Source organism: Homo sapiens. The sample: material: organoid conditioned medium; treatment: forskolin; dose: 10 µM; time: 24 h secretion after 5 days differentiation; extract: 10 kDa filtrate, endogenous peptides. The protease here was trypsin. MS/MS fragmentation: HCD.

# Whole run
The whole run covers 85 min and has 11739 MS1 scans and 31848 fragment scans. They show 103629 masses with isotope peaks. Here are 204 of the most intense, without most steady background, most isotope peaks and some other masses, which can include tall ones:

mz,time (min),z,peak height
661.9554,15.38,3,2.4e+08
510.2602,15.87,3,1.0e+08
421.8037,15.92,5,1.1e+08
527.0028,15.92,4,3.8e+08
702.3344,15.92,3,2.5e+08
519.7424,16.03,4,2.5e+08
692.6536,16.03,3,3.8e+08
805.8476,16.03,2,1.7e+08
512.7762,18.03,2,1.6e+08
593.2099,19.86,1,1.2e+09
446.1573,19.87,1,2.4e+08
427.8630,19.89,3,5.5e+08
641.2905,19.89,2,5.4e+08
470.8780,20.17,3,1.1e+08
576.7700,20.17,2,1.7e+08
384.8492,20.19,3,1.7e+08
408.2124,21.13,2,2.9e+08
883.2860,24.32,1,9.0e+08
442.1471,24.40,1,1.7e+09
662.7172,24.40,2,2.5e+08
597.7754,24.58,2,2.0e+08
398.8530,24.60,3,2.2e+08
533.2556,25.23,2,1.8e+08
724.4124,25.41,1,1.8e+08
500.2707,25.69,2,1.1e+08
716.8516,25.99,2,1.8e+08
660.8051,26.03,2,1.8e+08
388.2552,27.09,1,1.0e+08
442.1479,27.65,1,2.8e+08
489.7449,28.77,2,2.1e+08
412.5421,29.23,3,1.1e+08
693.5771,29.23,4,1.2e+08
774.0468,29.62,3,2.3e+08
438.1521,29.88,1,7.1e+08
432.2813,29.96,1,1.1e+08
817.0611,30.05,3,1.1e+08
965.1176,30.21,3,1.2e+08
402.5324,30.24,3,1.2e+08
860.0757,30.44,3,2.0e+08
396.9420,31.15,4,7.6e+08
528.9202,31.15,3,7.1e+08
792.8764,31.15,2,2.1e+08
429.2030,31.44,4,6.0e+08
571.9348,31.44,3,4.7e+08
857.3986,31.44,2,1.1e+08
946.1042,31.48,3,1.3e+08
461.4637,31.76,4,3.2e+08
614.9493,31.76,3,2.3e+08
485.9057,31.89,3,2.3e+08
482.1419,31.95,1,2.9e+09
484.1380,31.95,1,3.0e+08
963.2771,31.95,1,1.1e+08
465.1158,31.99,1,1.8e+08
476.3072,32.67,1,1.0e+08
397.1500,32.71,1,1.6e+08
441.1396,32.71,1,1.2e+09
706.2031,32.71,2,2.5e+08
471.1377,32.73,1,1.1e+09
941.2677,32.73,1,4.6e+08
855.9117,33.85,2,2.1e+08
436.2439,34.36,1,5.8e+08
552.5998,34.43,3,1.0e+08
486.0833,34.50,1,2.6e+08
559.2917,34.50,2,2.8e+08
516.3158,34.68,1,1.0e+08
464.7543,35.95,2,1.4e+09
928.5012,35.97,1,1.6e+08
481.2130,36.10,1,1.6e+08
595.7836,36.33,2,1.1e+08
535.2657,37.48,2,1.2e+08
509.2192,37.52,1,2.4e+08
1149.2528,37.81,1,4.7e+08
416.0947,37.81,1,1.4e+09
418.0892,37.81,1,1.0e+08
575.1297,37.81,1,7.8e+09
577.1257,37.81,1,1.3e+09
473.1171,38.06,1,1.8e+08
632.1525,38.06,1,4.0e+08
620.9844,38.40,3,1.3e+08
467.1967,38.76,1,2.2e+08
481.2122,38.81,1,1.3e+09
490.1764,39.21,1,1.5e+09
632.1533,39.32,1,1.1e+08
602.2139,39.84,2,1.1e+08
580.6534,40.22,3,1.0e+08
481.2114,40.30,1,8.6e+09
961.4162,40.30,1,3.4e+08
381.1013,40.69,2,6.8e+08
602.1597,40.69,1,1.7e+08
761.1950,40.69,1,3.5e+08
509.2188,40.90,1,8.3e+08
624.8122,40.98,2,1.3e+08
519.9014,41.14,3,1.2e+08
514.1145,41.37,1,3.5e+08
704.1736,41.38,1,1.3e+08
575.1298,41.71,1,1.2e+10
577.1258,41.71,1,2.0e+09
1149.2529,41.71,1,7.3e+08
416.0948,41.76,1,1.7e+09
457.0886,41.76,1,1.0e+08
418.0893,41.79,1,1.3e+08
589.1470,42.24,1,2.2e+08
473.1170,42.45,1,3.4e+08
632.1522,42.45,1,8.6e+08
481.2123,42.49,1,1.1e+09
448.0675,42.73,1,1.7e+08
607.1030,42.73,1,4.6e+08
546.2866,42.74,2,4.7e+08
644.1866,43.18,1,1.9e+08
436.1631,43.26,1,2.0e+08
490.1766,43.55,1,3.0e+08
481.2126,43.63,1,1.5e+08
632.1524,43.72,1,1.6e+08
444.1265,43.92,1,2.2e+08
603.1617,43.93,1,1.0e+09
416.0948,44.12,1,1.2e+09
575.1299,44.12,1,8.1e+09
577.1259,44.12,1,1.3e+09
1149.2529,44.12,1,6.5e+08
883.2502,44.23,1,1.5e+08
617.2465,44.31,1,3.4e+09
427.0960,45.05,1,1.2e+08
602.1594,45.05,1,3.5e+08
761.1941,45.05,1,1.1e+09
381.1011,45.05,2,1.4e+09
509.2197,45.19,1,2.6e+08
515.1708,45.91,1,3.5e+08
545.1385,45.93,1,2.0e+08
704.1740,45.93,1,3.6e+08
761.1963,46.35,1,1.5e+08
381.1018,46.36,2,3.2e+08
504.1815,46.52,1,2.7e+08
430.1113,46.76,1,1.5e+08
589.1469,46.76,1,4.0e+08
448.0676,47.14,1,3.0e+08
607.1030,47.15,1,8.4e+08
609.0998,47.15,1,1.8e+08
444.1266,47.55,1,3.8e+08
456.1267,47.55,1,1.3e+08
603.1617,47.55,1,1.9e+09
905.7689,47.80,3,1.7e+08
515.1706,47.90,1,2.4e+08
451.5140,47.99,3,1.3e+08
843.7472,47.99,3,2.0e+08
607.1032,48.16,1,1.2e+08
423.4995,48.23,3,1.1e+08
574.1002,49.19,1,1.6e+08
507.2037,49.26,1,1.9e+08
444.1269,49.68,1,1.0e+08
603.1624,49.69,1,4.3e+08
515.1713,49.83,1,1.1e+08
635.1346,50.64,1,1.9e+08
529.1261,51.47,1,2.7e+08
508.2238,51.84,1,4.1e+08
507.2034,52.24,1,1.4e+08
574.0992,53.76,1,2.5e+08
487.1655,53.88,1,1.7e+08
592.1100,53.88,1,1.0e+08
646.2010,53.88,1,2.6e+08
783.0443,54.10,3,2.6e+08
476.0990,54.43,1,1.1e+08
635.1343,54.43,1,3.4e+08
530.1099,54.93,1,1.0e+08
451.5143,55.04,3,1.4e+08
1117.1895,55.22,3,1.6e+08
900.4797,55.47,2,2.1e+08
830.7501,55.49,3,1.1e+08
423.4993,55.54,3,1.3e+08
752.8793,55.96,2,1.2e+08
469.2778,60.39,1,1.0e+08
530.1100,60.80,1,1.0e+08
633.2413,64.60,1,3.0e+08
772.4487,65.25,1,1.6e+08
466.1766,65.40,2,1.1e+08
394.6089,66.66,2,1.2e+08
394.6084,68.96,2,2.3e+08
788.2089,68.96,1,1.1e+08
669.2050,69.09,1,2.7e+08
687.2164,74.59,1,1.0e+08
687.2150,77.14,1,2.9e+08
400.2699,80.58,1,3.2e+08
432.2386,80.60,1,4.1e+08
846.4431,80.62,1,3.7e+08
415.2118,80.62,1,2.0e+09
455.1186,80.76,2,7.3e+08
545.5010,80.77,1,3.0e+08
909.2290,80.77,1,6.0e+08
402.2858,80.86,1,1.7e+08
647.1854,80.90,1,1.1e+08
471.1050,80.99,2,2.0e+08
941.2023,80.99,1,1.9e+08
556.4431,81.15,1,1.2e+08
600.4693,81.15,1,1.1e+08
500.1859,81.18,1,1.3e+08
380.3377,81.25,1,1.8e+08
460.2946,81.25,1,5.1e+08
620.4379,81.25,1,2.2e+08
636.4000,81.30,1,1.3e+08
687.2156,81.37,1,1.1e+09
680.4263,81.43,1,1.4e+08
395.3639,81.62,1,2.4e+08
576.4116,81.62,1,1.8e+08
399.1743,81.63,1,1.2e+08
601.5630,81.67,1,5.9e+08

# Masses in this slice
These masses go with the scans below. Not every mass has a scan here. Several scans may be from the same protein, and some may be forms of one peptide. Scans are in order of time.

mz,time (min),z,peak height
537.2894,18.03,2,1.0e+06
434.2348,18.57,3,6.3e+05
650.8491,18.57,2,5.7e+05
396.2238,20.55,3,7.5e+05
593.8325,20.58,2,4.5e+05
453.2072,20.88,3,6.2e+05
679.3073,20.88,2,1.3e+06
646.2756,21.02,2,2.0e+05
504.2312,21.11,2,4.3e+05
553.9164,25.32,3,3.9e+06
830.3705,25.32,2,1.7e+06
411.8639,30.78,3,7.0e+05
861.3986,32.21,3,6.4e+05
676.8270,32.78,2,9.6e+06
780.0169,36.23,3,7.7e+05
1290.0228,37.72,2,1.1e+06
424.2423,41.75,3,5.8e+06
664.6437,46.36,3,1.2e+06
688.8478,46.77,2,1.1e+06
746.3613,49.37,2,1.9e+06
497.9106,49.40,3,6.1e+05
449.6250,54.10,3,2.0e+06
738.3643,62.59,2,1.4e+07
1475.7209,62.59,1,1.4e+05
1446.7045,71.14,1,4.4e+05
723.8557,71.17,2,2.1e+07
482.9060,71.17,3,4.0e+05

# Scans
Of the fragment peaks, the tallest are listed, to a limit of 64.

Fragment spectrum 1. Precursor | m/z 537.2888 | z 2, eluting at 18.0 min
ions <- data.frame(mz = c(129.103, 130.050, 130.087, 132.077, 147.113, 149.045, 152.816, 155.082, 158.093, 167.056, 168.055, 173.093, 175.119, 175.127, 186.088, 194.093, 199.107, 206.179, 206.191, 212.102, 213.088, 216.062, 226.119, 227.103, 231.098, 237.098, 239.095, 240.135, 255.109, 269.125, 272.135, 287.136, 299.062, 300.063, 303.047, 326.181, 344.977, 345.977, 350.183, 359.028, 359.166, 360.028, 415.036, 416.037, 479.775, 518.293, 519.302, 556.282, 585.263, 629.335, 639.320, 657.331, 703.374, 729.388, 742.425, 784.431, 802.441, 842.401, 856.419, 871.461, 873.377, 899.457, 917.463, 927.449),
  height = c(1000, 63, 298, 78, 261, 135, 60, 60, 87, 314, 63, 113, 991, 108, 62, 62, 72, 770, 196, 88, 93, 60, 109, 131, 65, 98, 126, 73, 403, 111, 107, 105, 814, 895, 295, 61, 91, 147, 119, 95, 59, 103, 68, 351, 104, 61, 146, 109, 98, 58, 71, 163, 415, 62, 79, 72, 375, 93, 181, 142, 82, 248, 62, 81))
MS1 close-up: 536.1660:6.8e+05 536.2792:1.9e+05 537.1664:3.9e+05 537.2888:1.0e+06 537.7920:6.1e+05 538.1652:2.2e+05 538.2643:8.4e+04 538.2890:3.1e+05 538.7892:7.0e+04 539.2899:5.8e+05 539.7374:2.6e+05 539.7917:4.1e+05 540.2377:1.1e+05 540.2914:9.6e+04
Proposed peptide: DRVGQTIER (firm, 99%)
Source protein: Heterogeneous nuclear ribonucleoprotein M (HNRNPM, P52272)
Explained peaks: 175.119 [y1], 703.374 [y6], 255.109 [b2-17], 802.441 [y7], 899.457 [b8], 657.331 [b6], 871.461 [a8], 556.282 [b5], 272.135 [b2], 287.136 [y2-17], 479.775 [y8^2], 158.093 [y1-17], 784.431 [y7-18], 639.320 [b6-18], 518.293 [y4], 629.335 [a6]

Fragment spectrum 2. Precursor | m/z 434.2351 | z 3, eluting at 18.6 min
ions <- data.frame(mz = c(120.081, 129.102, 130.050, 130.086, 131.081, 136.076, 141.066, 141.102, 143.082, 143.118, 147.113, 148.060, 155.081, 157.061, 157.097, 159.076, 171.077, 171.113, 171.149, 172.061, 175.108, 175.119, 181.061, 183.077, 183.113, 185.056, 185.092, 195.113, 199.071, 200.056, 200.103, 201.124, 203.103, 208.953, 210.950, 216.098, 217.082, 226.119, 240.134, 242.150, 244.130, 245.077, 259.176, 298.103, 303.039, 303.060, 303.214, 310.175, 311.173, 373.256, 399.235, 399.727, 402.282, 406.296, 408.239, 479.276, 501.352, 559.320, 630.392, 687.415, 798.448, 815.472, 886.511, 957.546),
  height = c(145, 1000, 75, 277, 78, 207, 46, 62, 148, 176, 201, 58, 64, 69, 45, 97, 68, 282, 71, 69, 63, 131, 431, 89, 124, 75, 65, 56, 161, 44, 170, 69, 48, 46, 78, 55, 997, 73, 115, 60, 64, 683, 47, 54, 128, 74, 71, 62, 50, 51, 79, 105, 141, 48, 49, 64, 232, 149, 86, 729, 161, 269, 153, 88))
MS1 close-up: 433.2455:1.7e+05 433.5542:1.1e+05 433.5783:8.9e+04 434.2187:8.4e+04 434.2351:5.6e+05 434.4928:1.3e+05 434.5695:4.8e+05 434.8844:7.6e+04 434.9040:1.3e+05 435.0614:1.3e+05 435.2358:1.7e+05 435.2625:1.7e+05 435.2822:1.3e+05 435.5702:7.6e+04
Proposed peptide: DEVAAQGEVVRK (firm, 99%)
Source protein: Bifunctional glutamate/proline--tRNA ligase (EPRS1, P07814)
Explained peaks: 129.102 [y1-18], 217.082 [a2], 687.415 [y6], 245.077 [b2], 171.113 [internal VA], 130.086 [y1-17], 815.472 [y7], 501.352 [y4], 147.113 [y1], 143.118 [internal VA-28], 200.103 [internal AQ], 798.448 [y7-17], 886.511 [y8], 143.082 [internal AA], 402.282 [y3], 399.727 [y7-17^2], 957.546 [y9], 630.392 [y5], 399.235 [y7-18^2], 303.214 [y2], 479.276 [y9^2], 242.150 [internal VAA], 408.239 [y7^2]

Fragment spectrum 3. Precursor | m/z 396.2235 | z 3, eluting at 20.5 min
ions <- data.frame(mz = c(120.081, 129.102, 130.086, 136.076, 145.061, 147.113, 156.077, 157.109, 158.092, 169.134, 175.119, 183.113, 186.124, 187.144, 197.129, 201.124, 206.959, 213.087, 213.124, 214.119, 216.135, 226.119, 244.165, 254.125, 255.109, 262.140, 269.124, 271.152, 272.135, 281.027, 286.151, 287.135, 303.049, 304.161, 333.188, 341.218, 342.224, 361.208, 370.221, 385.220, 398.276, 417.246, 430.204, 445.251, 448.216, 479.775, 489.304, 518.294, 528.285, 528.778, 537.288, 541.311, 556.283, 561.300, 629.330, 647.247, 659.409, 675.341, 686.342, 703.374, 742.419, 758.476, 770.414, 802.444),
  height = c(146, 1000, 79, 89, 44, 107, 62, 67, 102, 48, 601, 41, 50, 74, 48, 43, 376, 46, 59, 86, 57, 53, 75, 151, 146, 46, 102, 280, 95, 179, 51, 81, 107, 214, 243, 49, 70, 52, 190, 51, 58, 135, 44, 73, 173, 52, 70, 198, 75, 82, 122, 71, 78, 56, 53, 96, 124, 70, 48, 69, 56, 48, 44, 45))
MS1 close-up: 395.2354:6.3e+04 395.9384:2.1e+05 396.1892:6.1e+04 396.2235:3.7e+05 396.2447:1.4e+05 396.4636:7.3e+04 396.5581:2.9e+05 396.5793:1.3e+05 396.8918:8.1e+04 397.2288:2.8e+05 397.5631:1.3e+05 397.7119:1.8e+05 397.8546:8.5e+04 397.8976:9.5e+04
Relative to scan 1, the neutral mass is about 113.09 Da heavier. The peaks in common include that scan's y1, y4, y6, y7 and y8^2. Shifted by that mass: scan 1's b2 to 385.220 (b3 here), b6 to 770.414 (b7 here).
Proposed peptide: IDRVGQTIER (firm, 99%)
Source protein: Heterogeneous nuclear ribonucleoprotein M (HNRNPM, P52272)
Explained peaks: 175.119 [y1], 304.161 [y2], 518.294 [y4], 417.246 [y3], 537.288 [y9^2], 158.092 [y1-17], 528.778 [y9-17^2], 287.135 [y2-17], 528.285 [y9-18^2], 541.311 [b5], 703.374 [y6], 157.109 [y1-18], 742.419 [a7], 629.330 [y5-17], 479.775 [y8^2], 385.220 [b3], 286.151 [y2-18], 686.342 [y6-17], 802.444 [y7], 770.414 [b7], 201.124 [a2]

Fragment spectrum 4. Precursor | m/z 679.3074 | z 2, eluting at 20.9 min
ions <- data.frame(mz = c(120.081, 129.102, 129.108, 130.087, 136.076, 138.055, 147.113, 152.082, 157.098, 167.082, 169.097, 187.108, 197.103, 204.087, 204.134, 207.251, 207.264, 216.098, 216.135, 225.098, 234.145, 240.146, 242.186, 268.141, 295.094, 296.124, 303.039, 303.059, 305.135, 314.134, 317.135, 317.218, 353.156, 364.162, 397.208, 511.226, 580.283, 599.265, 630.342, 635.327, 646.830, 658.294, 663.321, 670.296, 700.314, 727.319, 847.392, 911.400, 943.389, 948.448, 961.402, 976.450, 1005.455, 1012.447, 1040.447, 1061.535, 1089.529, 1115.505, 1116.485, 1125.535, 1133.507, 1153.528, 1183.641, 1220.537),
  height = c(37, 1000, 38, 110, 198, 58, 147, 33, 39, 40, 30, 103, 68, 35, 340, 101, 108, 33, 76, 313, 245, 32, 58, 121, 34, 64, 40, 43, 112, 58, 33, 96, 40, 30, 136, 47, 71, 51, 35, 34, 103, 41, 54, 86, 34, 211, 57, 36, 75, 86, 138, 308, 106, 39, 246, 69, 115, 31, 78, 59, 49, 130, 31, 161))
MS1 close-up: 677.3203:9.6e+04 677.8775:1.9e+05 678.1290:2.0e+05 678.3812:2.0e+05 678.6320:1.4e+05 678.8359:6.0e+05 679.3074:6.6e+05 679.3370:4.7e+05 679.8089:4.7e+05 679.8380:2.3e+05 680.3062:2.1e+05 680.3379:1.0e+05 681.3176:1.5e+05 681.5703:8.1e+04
Proposed peptide: HSQGTFTSDYSK (firm, 99%)
Source protein: Pro-glucagon (GCG, P01275)
Explained peaks: 129.102 [y1-18], 225.098 [b2], 234.145 [y2], 136.076 [imm(Y)], 1220.537 [y11], 147.113 [y1], 961.402 [b9], 397.208 [y3], 130.087 [y1-17], 1005.455 [y9], 670.296 [prec-18^2], 1116.485 [y10-17], 216.135 [y2-18], 943.389 [b9-18], 197.103 [a2], 847.392 [y7], 599.265 [y5], 1133.507 [y10], 511.226 [b5], 658.294 [b6], 353.156 [b3], 120.081 [imm(F)], 700.314 [y6], 1115.505 [y10-18]

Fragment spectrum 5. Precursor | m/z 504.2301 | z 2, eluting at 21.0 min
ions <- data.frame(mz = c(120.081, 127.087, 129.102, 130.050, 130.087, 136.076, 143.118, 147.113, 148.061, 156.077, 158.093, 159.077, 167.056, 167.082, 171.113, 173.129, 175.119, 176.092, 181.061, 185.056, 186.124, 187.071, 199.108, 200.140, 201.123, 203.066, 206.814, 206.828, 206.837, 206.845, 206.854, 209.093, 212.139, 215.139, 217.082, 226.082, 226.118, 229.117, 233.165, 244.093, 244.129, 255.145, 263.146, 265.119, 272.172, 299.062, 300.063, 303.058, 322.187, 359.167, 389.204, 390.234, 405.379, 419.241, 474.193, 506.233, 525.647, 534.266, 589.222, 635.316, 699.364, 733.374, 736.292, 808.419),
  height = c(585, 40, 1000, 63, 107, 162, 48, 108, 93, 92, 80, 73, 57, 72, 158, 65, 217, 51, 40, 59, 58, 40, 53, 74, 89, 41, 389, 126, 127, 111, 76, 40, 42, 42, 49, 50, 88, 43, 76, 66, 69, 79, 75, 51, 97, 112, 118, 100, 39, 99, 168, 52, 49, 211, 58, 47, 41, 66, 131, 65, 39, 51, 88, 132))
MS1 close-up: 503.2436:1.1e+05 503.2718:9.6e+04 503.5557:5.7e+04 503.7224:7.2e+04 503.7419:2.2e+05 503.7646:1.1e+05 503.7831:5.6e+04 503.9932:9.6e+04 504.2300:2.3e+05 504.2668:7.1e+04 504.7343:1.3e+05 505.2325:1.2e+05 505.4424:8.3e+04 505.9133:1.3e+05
Proposed peptide: DDSRDFPR (firm, 98%)
Source protein: Lipolysis-stimulated lipoprotein receptor (LSR, Q86X29)
Explained peaks: 120.081 [imm(F)], 175.119 [y1], 419.241 [y3], 389.204 [y6^2], 589.222 [b5], 359.167 [internal DSR], 272.172 [y2], 736.292 [b6], 158.093 [y1-17], 255.145 [y2-17], 534.266 [y4], 474.193 [b4], 506.233 [internal SRDF], 203.066 [a2]

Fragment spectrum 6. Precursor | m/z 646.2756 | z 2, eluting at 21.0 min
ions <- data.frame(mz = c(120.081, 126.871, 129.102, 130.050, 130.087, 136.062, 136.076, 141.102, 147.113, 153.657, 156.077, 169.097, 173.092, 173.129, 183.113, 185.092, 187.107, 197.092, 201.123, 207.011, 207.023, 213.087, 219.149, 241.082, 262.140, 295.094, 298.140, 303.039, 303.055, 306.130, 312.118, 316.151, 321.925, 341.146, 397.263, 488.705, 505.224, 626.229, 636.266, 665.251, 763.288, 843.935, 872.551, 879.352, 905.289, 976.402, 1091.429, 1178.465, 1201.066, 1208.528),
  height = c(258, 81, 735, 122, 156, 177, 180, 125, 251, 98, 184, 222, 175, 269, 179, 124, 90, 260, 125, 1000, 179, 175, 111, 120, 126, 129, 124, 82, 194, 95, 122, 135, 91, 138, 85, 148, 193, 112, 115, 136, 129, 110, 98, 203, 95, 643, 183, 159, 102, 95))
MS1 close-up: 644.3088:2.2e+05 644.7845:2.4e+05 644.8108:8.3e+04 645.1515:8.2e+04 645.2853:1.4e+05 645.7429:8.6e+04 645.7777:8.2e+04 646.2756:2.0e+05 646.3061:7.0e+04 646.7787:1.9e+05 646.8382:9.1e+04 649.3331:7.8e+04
Proposed peptide: LSDPDQMNEDK (good, 90%)
Source protein: Pro-glucagon (GCG, P01275)
Explained peaks: 129.102 [y1-18], 976.402 [y8], 173.129 [a2], 147.113 [y1], 879.352 [y7], 505.224 [y4], 1091.429 [y9], 183.113 [b2-18], 1178.465 [y10], 130.087 [y1-17], 488.705 [y8^2], 341.146 [internal PDQ], 316.151 [b3], 262.140 [y2], 201.123 [b2], 298.140 [b3-18], 636.266 [y5]

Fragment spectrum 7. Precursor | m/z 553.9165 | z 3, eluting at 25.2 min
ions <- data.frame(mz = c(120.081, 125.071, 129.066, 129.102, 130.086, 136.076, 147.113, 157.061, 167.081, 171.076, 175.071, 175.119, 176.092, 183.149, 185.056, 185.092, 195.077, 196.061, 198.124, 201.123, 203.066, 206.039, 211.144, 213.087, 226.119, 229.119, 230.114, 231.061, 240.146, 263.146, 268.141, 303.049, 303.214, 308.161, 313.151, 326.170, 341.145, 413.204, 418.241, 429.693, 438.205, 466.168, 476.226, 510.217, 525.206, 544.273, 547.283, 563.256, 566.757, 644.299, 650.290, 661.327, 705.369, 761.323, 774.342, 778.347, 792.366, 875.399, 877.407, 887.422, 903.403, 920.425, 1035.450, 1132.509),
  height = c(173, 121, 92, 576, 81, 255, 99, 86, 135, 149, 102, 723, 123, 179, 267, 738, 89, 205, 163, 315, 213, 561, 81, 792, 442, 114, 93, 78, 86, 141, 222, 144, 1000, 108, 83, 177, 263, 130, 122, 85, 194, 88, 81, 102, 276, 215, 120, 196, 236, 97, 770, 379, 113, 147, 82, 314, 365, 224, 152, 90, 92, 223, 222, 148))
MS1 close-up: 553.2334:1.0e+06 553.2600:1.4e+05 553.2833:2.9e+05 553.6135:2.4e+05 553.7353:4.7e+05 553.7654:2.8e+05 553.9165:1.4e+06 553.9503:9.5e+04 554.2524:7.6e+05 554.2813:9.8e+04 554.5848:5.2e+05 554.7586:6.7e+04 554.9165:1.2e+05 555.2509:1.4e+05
Proposed peptide: DPLSDPDQMNEDKR (firm, 99%)
Source protein: Pro-glucagon (GCG, P01275)
Explained peaks: 303.214 [y2], 213.087 [b2], 185.092 [a2], 175.119 [y1], 661.327 [y5], 792.366 [y6], 201.123 [internal LS], 185.056 [internal SD-18], 341.145 [internal PDQ], 566.757 [y9^2], 920.425 [y7], 1035.450 [y8], 203.066 [internal SD], 183.149 [internal PL-28], 326.170 [b3], 1132.509 [y9], 413.204 [b4], 418.241 [y3], 547.283 [y4], 308.161 [b3-18], 175.071 [internal SD-28], 510.217 [b5-18], 644.299 [y5-17], 903.403 [y7-17], 195.077 [b2-18], 211.144 [internal PL]

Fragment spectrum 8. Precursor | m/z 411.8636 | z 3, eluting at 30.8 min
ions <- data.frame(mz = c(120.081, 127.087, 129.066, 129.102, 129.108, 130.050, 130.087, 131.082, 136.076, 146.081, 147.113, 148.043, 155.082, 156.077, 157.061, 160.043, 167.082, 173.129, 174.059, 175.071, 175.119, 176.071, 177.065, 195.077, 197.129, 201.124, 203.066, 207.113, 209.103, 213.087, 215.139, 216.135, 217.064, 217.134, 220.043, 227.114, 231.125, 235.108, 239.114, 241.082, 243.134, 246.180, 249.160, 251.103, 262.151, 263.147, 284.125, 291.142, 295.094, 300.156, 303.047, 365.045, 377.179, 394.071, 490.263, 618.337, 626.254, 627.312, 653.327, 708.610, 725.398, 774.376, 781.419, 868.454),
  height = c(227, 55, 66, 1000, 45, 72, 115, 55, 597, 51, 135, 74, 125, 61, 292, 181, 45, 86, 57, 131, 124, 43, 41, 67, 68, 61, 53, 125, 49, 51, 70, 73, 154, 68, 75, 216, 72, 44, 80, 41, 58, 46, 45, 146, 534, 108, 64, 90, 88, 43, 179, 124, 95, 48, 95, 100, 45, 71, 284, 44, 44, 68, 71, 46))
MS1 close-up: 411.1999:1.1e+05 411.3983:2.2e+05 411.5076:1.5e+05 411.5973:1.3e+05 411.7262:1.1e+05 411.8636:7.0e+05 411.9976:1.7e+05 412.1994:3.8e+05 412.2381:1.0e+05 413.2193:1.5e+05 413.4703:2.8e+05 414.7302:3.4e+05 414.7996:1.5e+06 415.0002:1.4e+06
Proposed peptide: SDYSKYLDSR (firm, 99%)
Source protein: Pro-glucagon (GCG, P01275)
Explained peaks: 136.076 [imm(Y)], 262.151 [y2], 653.327 [y5], 175.071 [a2], 175.119 [y1], 377.179 [y3], 490.263 [y4], 781.419 [y6], 203.066 [b2], 868.454 [y7]

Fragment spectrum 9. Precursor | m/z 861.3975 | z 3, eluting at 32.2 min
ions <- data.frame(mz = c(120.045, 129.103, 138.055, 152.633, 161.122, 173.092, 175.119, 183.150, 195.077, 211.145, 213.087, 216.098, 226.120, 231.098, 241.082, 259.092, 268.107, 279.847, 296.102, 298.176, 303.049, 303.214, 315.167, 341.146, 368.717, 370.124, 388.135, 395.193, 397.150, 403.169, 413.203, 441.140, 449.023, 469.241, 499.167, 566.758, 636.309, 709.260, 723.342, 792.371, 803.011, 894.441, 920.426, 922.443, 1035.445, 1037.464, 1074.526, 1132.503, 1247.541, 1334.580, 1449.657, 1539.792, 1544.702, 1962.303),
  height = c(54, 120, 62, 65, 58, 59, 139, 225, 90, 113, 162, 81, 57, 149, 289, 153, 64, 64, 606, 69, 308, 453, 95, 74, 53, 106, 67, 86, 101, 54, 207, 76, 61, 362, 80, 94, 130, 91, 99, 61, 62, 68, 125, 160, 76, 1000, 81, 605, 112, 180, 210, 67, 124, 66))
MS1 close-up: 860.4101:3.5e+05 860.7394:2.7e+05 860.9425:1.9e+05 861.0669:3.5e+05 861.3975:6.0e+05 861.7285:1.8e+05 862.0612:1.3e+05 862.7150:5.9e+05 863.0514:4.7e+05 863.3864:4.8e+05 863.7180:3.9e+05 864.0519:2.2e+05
Proposed peptide: SRSFSASQADPLSDPDQMNEDKR with an M+1 precursor (firm, 99%)
Source protein: Pro-glucagon (GCG, P01275)
Explained peaks: 1037.464 [b10], 1132.503 [y9], 303.214 [y2], 183.150 [internal PL-28], 1449.657 [b14], 413.203 [internal DPLS], 213.087 [internal DP], 922.443 [b9], 175.119 [y1], 636.309 [b6], 920.426 [y7], 1544.702 [y13], 211.145 [internal PL], 1247.541 [y10], 723.342 [b7], 566.758 [y9^2], 216.098 [internal SQ], 1035.445 [y8], 341.146 [internal PDQ], 298.176 [internal PLS], 894.441 [a9], 792.371 [y6]

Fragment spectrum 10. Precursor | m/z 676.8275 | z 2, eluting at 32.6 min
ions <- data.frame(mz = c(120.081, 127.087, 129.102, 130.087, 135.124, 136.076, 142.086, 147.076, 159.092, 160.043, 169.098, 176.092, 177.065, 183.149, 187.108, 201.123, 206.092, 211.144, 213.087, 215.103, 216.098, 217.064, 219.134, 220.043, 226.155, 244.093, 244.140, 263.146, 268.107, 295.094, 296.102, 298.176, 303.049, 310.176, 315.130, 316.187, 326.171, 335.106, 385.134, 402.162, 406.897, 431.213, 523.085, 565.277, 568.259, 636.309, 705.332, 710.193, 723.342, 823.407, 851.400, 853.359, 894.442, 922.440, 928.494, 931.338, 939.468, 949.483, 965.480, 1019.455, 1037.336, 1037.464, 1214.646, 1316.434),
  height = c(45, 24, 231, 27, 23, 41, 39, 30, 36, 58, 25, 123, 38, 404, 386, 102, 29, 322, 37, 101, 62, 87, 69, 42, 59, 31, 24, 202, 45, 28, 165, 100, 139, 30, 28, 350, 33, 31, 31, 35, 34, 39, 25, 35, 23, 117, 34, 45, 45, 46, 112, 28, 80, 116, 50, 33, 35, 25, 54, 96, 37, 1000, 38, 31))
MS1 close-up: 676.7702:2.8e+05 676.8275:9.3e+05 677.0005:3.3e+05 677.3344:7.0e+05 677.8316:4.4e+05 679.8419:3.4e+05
Proposed peptide: SRSFSASQADPLS (firm, 99%)
Source protein: Pro-glucagon (GCG, P01275)
Explained peaks: 1037.464 [b10], 316.187 [y3], 636.309 [b6], 922.440 [b9], 851.400 [b8], 201.123 [y2-18], 298.176 [y3-18], 1019.455 [b10-18], 894.442 [a9], 219.134 [y2], 823.407 [a8], 723.342 [b7], 120.081 [imm(F)], 431.213 [y4], 565.277 [b5], 402.162 [internal SQAD], 705.332 [b7-18], 326.171 [internal DPL], 315.130 [internal QAD], 244.140 [b2]

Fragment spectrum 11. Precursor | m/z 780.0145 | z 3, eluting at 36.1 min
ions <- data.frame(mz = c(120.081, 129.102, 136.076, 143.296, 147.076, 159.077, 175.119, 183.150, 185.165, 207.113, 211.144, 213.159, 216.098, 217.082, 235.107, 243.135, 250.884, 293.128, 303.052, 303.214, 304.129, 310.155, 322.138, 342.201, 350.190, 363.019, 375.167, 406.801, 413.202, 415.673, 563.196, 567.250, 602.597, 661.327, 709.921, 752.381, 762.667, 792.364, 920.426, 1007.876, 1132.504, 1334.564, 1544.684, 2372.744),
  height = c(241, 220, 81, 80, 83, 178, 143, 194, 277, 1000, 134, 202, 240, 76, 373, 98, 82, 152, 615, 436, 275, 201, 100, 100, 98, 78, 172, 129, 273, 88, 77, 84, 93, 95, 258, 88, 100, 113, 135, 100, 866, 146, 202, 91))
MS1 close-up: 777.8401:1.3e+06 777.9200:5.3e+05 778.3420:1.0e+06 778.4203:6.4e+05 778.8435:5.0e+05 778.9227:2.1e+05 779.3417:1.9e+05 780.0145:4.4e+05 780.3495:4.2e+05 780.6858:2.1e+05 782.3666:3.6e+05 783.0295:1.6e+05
Compared with scan 7, the neutral mass is about 678.29 Da heavier. Recurring here: that scan's y1, y2, y5, y6, y7 and y9.
Proposed peptide: SFSASQADPLSDPDQMNEDKR (firm, 99%)
Source protein: Pro-glucagon (GCG, P01275)
Explained peaks: 207.113 [a2], 1132.504 [y9], 303.214 [y2], 235.107 [b2], 304.129 [b3-18], 413.202 [internal DPLS], 120.081 [imm(F)], 216.098 [internal SQ], 1544.684 [y13], 183.150 [internal PL-28], 159.077 [internal SA], 375.167 [b4-18], 1334.564 [y11], 175.119 [y1], 920.426 [y7], 211.144 [internal PL], 792.364 [y6], 322.138 [b3], 661.327 [y5]

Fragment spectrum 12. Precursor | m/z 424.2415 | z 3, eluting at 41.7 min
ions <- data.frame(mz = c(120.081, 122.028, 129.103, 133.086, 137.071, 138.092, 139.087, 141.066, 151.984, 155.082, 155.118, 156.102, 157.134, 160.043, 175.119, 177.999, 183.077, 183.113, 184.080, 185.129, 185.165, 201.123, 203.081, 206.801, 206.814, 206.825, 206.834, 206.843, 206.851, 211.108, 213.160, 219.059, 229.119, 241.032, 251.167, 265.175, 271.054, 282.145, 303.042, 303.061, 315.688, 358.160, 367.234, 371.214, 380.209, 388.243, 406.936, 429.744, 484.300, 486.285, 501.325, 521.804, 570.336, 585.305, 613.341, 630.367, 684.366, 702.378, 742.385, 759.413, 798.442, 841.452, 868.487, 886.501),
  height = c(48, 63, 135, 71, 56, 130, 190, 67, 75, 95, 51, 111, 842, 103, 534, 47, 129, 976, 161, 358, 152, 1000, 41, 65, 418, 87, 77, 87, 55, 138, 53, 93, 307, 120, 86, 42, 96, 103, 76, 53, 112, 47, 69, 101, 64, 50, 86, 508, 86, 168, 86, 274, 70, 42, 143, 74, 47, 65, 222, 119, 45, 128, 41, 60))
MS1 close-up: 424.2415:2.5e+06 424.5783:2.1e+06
Proposed peptide: EVAIVEELGRR (firm, 99%)
Source protein: Pro-glucagon (GCG, P01275)
Explained peaks: 201.123 [a2], 157.134 [internal AI-28], 175.119 [y1], 429.744 [y7^2], 185.129 [internal AI], 229.119 [b2], 521.804 [y9^2], 742.385 [y6-17], 486.285 [y8^2], 185.165 [internal IV-28], 613.341 [y5-17], 211.108 [b2-18], 841.452 [y7-17], 759.413 [y6], 315.688 [y5^2], 282.145 [b3-18], 371.214 [y3-17], 251.167 [y4^2], 484.300 [y4-17], 501.325 [y4], 630.367 [y5], 380.209 [y6^2], 213.160 [internal IV], 388.243 [y3], 358.160 [internal VEE]

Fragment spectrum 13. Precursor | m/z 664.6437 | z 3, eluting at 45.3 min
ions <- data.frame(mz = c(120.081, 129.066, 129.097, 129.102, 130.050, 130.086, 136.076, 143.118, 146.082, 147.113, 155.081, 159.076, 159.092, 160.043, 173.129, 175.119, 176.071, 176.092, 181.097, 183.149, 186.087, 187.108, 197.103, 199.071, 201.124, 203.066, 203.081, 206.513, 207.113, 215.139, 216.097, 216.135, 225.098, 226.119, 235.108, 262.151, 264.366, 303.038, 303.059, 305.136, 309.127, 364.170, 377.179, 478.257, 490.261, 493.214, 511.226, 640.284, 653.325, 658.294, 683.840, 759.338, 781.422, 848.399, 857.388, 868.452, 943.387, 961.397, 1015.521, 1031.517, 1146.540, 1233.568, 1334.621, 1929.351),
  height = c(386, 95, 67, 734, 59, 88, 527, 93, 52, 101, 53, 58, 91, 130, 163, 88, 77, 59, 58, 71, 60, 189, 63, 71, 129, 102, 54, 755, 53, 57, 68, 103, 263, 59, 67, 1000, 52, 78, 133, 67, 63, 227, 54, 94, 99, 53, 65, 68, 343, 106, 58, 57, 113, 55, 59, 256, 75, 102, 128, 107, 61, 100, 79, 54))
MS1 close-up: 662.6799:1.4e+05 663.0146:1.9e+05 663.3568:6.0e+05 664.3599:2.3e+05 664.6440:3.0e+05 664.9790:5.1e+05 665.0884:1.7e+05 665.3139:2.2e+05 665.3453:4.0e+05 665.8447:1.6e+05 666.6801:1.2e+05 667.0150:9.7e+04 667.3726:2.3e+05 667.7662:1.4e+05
Relative to scan 4, this peptide measures about 634.31 Da heavier. Shared peaks include that scan's b2, b5, b6 and b9. Moved by the same mass: scan 4's y1 to 781.422 (y6 here), y2 to 868.452 (y7 here), y3 to 1031.517 (y8 here), y5 to 1233.568 (y10 here), y6 to 1334.621 (y11 here).
Proposed peptide: HSQGTFTSDYSKYLDSR (firm, 99%)
Source protein: Pro-glucagon (GCG, P01275)
Explained peaks: 262.151 [y2], 136.076 [imm(Y)], 120.081 [imm(F)], 653.325 [y5], 225.098 [b2], 868.452 [y7], 781.422 [y6], 1031.517 [y8], 658.294 [b6], 216.135 [internal SK], 203.066 [internal SD], 961.397 [b9], 1233.568 [y10], 490.261 [y4], 175.119 [y1], 1334.621 [y11], 943.387 [b9-18], 640.284 [b6-18], 216.097 [internal SQ], 511.226 [b5], 197.103 [a2], 1146.540 [y9], 186.087 [internal QG], 159.076 [internal GT], 759.338 [b7], 377.179 [y3], 493.214 [b5-18]

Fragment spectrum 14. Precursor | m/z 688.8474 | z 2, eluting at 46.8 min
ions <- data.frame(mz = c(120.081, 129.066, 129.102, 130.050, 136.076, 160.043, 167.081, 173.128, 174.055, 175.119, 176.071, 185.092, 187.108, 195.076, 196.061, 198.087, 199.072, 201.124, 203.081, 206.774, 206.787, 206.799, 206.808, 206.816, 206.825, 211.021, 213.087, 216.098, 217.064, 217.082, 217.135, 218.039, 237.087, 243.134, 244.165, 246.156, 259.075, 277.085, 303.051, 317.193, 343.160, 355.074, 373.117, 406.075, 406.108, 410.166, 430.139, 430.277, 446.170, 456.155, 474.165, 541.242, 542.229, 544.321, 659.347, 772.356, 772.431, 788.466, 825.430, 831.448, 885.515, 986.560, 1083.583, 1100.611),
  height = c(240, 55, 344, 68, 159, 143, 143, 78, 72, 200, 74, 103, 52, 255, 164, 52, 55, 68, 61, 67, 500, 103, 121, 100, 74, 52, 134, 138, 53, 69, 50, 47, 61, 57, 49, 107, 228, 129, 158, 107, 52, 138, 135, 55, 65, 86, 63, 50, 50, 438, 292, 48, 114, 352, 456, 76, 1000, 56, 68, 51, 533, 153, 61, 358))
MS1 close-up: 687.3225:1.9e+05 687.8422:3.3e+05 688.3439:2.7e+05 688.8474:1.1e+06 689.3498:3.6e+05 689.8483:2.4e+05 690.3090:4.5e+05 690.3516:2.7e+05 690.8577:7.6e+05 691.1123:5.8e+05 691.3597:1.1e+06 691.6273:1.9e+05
Proposed peptide: EM(ox)NTILDNLAAR (firm, 99%)
Source protein: Pro-glucagon (GCG, P01275)
Explained peaks: 772.431 [y7], 885.515 [y8], 659.347 [y6], 1100.611 [y10], 544.321 [y5], 474.165 [b4-18], 259.075 [b2-18], 175.119 [y1], 986.560 [y9], 216.098 [internal NT], 373.117 [b3-18], 213.087 [b2-64], 277.085 [b2], 246.156 [y2], 317.193 [y3], 1083.583 [y10-17], 343.160 [internal LDN], 198.087 [internal NT-18], 430.277 [y4]

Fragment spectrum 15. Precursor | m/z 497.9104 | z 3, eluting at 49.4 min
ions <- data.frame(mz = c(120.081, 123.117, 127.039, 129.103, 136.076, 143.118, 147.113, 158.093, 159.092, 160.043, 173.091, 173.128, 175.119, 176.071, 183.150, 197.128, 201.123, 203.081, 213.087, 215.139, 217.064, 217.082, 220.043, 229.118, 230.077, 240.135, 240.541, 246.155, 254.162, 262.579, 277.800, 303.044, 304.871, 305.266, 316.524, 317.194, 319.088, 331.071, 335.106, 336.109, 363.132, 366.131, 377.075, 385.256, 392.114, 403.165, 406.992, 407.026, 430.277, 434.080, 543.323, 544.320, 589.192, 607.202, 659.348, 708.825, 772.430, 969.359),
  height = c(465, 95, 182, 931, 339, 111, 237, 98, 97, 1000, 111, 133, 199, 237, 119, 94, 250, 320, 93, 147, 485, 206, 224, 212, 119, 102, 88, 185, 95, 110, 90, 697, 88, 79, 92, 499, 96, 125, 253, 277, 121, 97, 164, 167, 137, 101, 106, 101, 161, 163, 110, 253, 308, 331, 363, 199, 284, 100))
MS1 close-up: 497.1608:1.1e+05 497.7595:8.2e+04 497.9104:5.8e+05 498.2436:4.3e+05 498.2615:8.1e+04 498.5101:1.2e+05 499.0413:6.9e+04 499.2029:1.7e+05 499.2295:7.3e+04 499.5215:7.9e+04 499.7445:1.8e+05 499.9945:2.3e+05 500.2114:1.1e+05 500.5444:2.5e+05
Relative to scan 14, the neutral mass is about 115.03 Da heavier. Recurring here: that scan's y1, y2, y3, y4, y5, y6 and y7. Shifted by that mass: that scan's b2 to 392.114 (b3 here).
Proposed peptide: DEM(ox)NTILDNLAAR (firm, 99%)
Source protein: Pro-glucagon (GCG, P01275)
Explained peaks: 317.194 [y3], 659.348 [y6], 607.202 [b5], 589.192 [b5-18], 772.430 [y7], 544.320 [y5], 217.082 [a2], 175.119 [y1], 246.155 [y2], 430.277 [y4], 392.114 [b3], 363.132 [internal M(ox)NT], 158.093 [y1-17]

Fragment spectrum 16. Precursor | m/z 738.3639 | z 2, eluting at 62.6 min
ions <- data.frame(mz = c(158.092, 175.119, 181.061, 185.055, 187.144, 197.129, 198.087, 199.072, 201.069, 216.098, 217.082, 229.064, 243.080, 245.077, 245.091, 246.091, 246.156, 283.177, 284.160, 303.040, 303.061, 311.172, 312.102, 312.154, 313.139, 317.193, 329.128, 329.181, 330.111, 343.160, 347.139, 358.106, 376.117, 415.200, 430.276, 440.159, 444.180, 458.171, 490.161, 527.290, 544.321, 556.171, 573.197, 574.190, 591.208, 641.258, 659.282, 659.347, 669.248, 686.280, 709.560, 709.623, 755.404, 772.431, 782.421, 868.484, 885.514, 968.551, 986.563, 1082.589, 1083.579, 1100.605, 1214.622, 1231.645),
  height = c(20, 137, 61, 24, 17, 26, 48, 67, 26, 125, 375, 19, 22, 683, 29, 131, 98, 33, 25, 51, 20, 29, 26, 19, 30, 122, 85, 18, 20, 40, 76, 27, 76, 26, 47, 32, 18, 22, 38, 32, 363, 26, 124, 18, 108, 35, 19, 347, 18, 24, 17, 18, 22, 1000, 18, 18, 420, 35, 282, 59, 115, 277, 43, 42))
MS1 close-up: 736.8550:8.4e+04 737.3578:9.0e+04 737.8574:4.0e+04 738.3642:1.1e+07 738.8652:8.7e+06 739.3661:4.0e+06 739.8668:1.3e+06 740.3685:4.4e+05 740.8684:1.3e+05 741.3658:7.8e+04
Relative to scan 15, the neutral mass is about 16.00 Da lighter. Shared peaks include that scan's y1, y2, y3, y4, y5, y6 and y7. Shifted by that mass: that scan's b3 to 376.117, b5 to 591.208.
Proposed peptide: DEMNTILDNLAAR (firm, 99%)
Source protein: Pro-glucagon (GCG, P01275)
Explained peaks: 772.431 [y7], 245.077 [b2], 885.514 [y8], 217.082 [a2], 544.321 [y5], 659.347 [y6], 986.563 [y9], 1100.605 [y10], 175.119 [y1], 246.091 [internal MN], 216.098 [internal NT], 573.197 [b5-18], 317.193 [y3], 1083.579 [y10-17], 591.208 [b5], 246.156 [y2], 329.128 [internal MNT-18], 376.117 [b3], 347.139 [internal MNT], 1082.589 [y10-18], 198.087 [internal NT-18], 430.276 [y4], 1214.622 [y11-17], 1231.645 [y11], 343.160 [internal LDN], 490.161 [b4], 968.551 [y9-18], 527.290 [y5-17], 311.172 [internal NTI-18], 358.106 [b3-18], 686.280 [b6-18], 755.404 [y7-17], 158.092 [y1-17], 868.484 [y8-17], 329.181 [internal NTI]

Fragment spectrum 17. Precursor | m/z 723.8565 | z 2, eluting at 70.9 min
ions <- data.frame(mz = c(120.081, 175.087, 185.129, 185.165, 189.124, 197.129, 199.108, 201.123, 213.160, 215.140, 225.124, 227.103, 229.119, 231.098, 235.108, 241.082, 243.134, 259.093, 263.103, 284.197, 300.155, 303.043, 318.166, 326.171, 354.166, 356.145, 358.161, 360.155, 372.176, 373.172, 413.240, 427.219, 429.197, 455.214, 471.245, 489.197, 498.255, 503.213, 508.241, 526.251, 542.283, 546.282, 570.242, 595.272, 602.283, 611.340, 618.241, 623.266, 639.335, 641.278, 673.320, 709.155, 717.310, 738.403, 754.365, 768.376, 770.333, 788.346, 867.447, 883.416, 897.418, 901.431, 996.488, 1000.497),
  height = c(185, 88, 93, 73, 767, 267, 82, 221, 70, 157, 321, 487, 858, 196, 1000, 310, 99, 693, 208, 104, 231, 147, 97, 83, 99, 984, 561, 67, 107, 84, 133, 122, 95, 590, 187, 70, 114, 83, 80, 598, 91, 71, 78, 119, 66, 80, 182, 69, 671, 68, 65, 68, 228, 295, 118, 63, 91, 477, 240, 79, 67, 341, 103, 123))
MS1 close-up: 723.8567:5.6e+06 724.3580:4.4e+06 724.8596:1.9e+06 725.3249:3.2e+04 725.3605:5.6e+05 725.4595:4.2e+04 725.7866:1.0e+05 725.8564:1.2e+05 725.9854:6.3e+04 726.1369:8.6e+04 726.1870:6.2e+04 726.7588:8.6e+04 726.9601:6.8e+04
Proposed peptide: DFPEEVAIVEELG (firm, 99%)
Source protein: Pro-glucagon (GCG, P01275)
Explained peaks: 235.108 [a2], 356.145 [internal PEE], 189.124 [y2], 639.335 [internal PEEVAI], 526.251 [internal PEEVA], 455.214 [internal PEEV], 358.161 [internal EEV], 788.346 [b7], 901.431 [b8], 300.155 [y3-18], 717.310 [b6], 263.103 [b2], 471.245 [internal IVEE], 120.081 [imm(F)], 618.241 [b5], 413.240 [internal EVAI], 1000.497 [b9], 372.176 [internal EEL], 284.197 [internal VAI], 354.166 [internal EEL-18], 318.166 [y3], 429.197 [y4-18], 770.333 [b7-18], 503.213 [internal FPEE], 883.416 [b8-18], 546.282 [y5], 489.197 [b4], 360.155 [b3]

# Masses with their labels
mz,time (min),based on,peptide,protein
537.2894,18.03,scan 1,DRVGQTIER,HNRNPM
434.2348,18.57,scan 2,DEVAAQGEVVRK,EPRS1
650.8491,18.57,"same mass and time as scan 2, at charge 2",DEVAAQGEVVRK,EPRS1
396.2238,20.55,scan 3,IDRVGQTIER,HNRNPM
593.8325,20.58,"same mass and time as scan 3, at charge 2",IDRVGQTIER,HNRNPM
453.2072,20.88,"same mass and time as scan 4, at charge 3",HSQGTFTSDYSK,GCG
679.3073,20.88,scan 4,HSQGTFTSDYSK,GCG
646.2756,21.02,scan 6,LSDPDQMNEDK,GCG
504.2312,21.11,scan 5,DDSRDFPR,LSR
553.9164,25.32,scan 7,DPLSDPDQMNEDKR,GCG
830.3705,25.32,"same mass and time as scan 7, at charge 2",DPLSDPDQMNEDKR,GCG
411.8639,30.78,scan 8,SDYSKYLDSR,GCG
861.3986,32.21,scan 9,SRSFSASQADPLSDPDQMNEDKR with an M+1 precursor,GCG
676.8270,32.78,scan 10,SRSFSASQADPLS,GCG
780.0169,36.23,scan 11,SFSASQADPLSDPDQMNEDKR,GCG
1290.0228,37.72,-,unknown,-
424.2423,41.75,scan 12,EVAIVEELGRR,GCG
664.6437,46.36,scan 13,HSQGTFTSDYSKYLDSR,GCG
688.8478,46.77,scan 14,EM(ox)NTILDNLAAR,GCG
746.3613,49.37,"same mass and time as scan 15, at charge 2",DEM(ox)NTILDNLAAR,GCG
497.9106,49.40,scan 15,DEM(ox)NTILDNLAAR,GCG
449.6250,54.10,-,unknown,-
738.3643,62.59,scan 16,DEMNTILDNLAAR,GCG
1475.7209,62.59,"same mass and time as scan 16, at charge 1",DEMNTILDNLAAR,GCG
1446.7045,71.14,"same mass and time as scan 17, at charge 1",DFPEEVAIVEELG,GCG
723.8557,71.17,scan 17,DFPEEVAIVEELG,GCG
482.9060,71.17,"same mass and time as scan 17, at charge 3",DFPEEVAIVEELG,GCG

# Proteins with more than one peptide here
- Scans 1 and 3: 2 peptides of Heterogeneous nuclear ribonucleoprotein M (HNRNPM, P52272). These scans cover residues 501-510 of its 730 residues.
- Scans 4, 6, 7, 8, 9, 10, 11, 12, 13, 14, 15, 16 and 17: 12 peptides of Pro-glucagon (GCG, P01275). These scans cover residues 30-69, 131-145 and 153-165 of its 180 residues.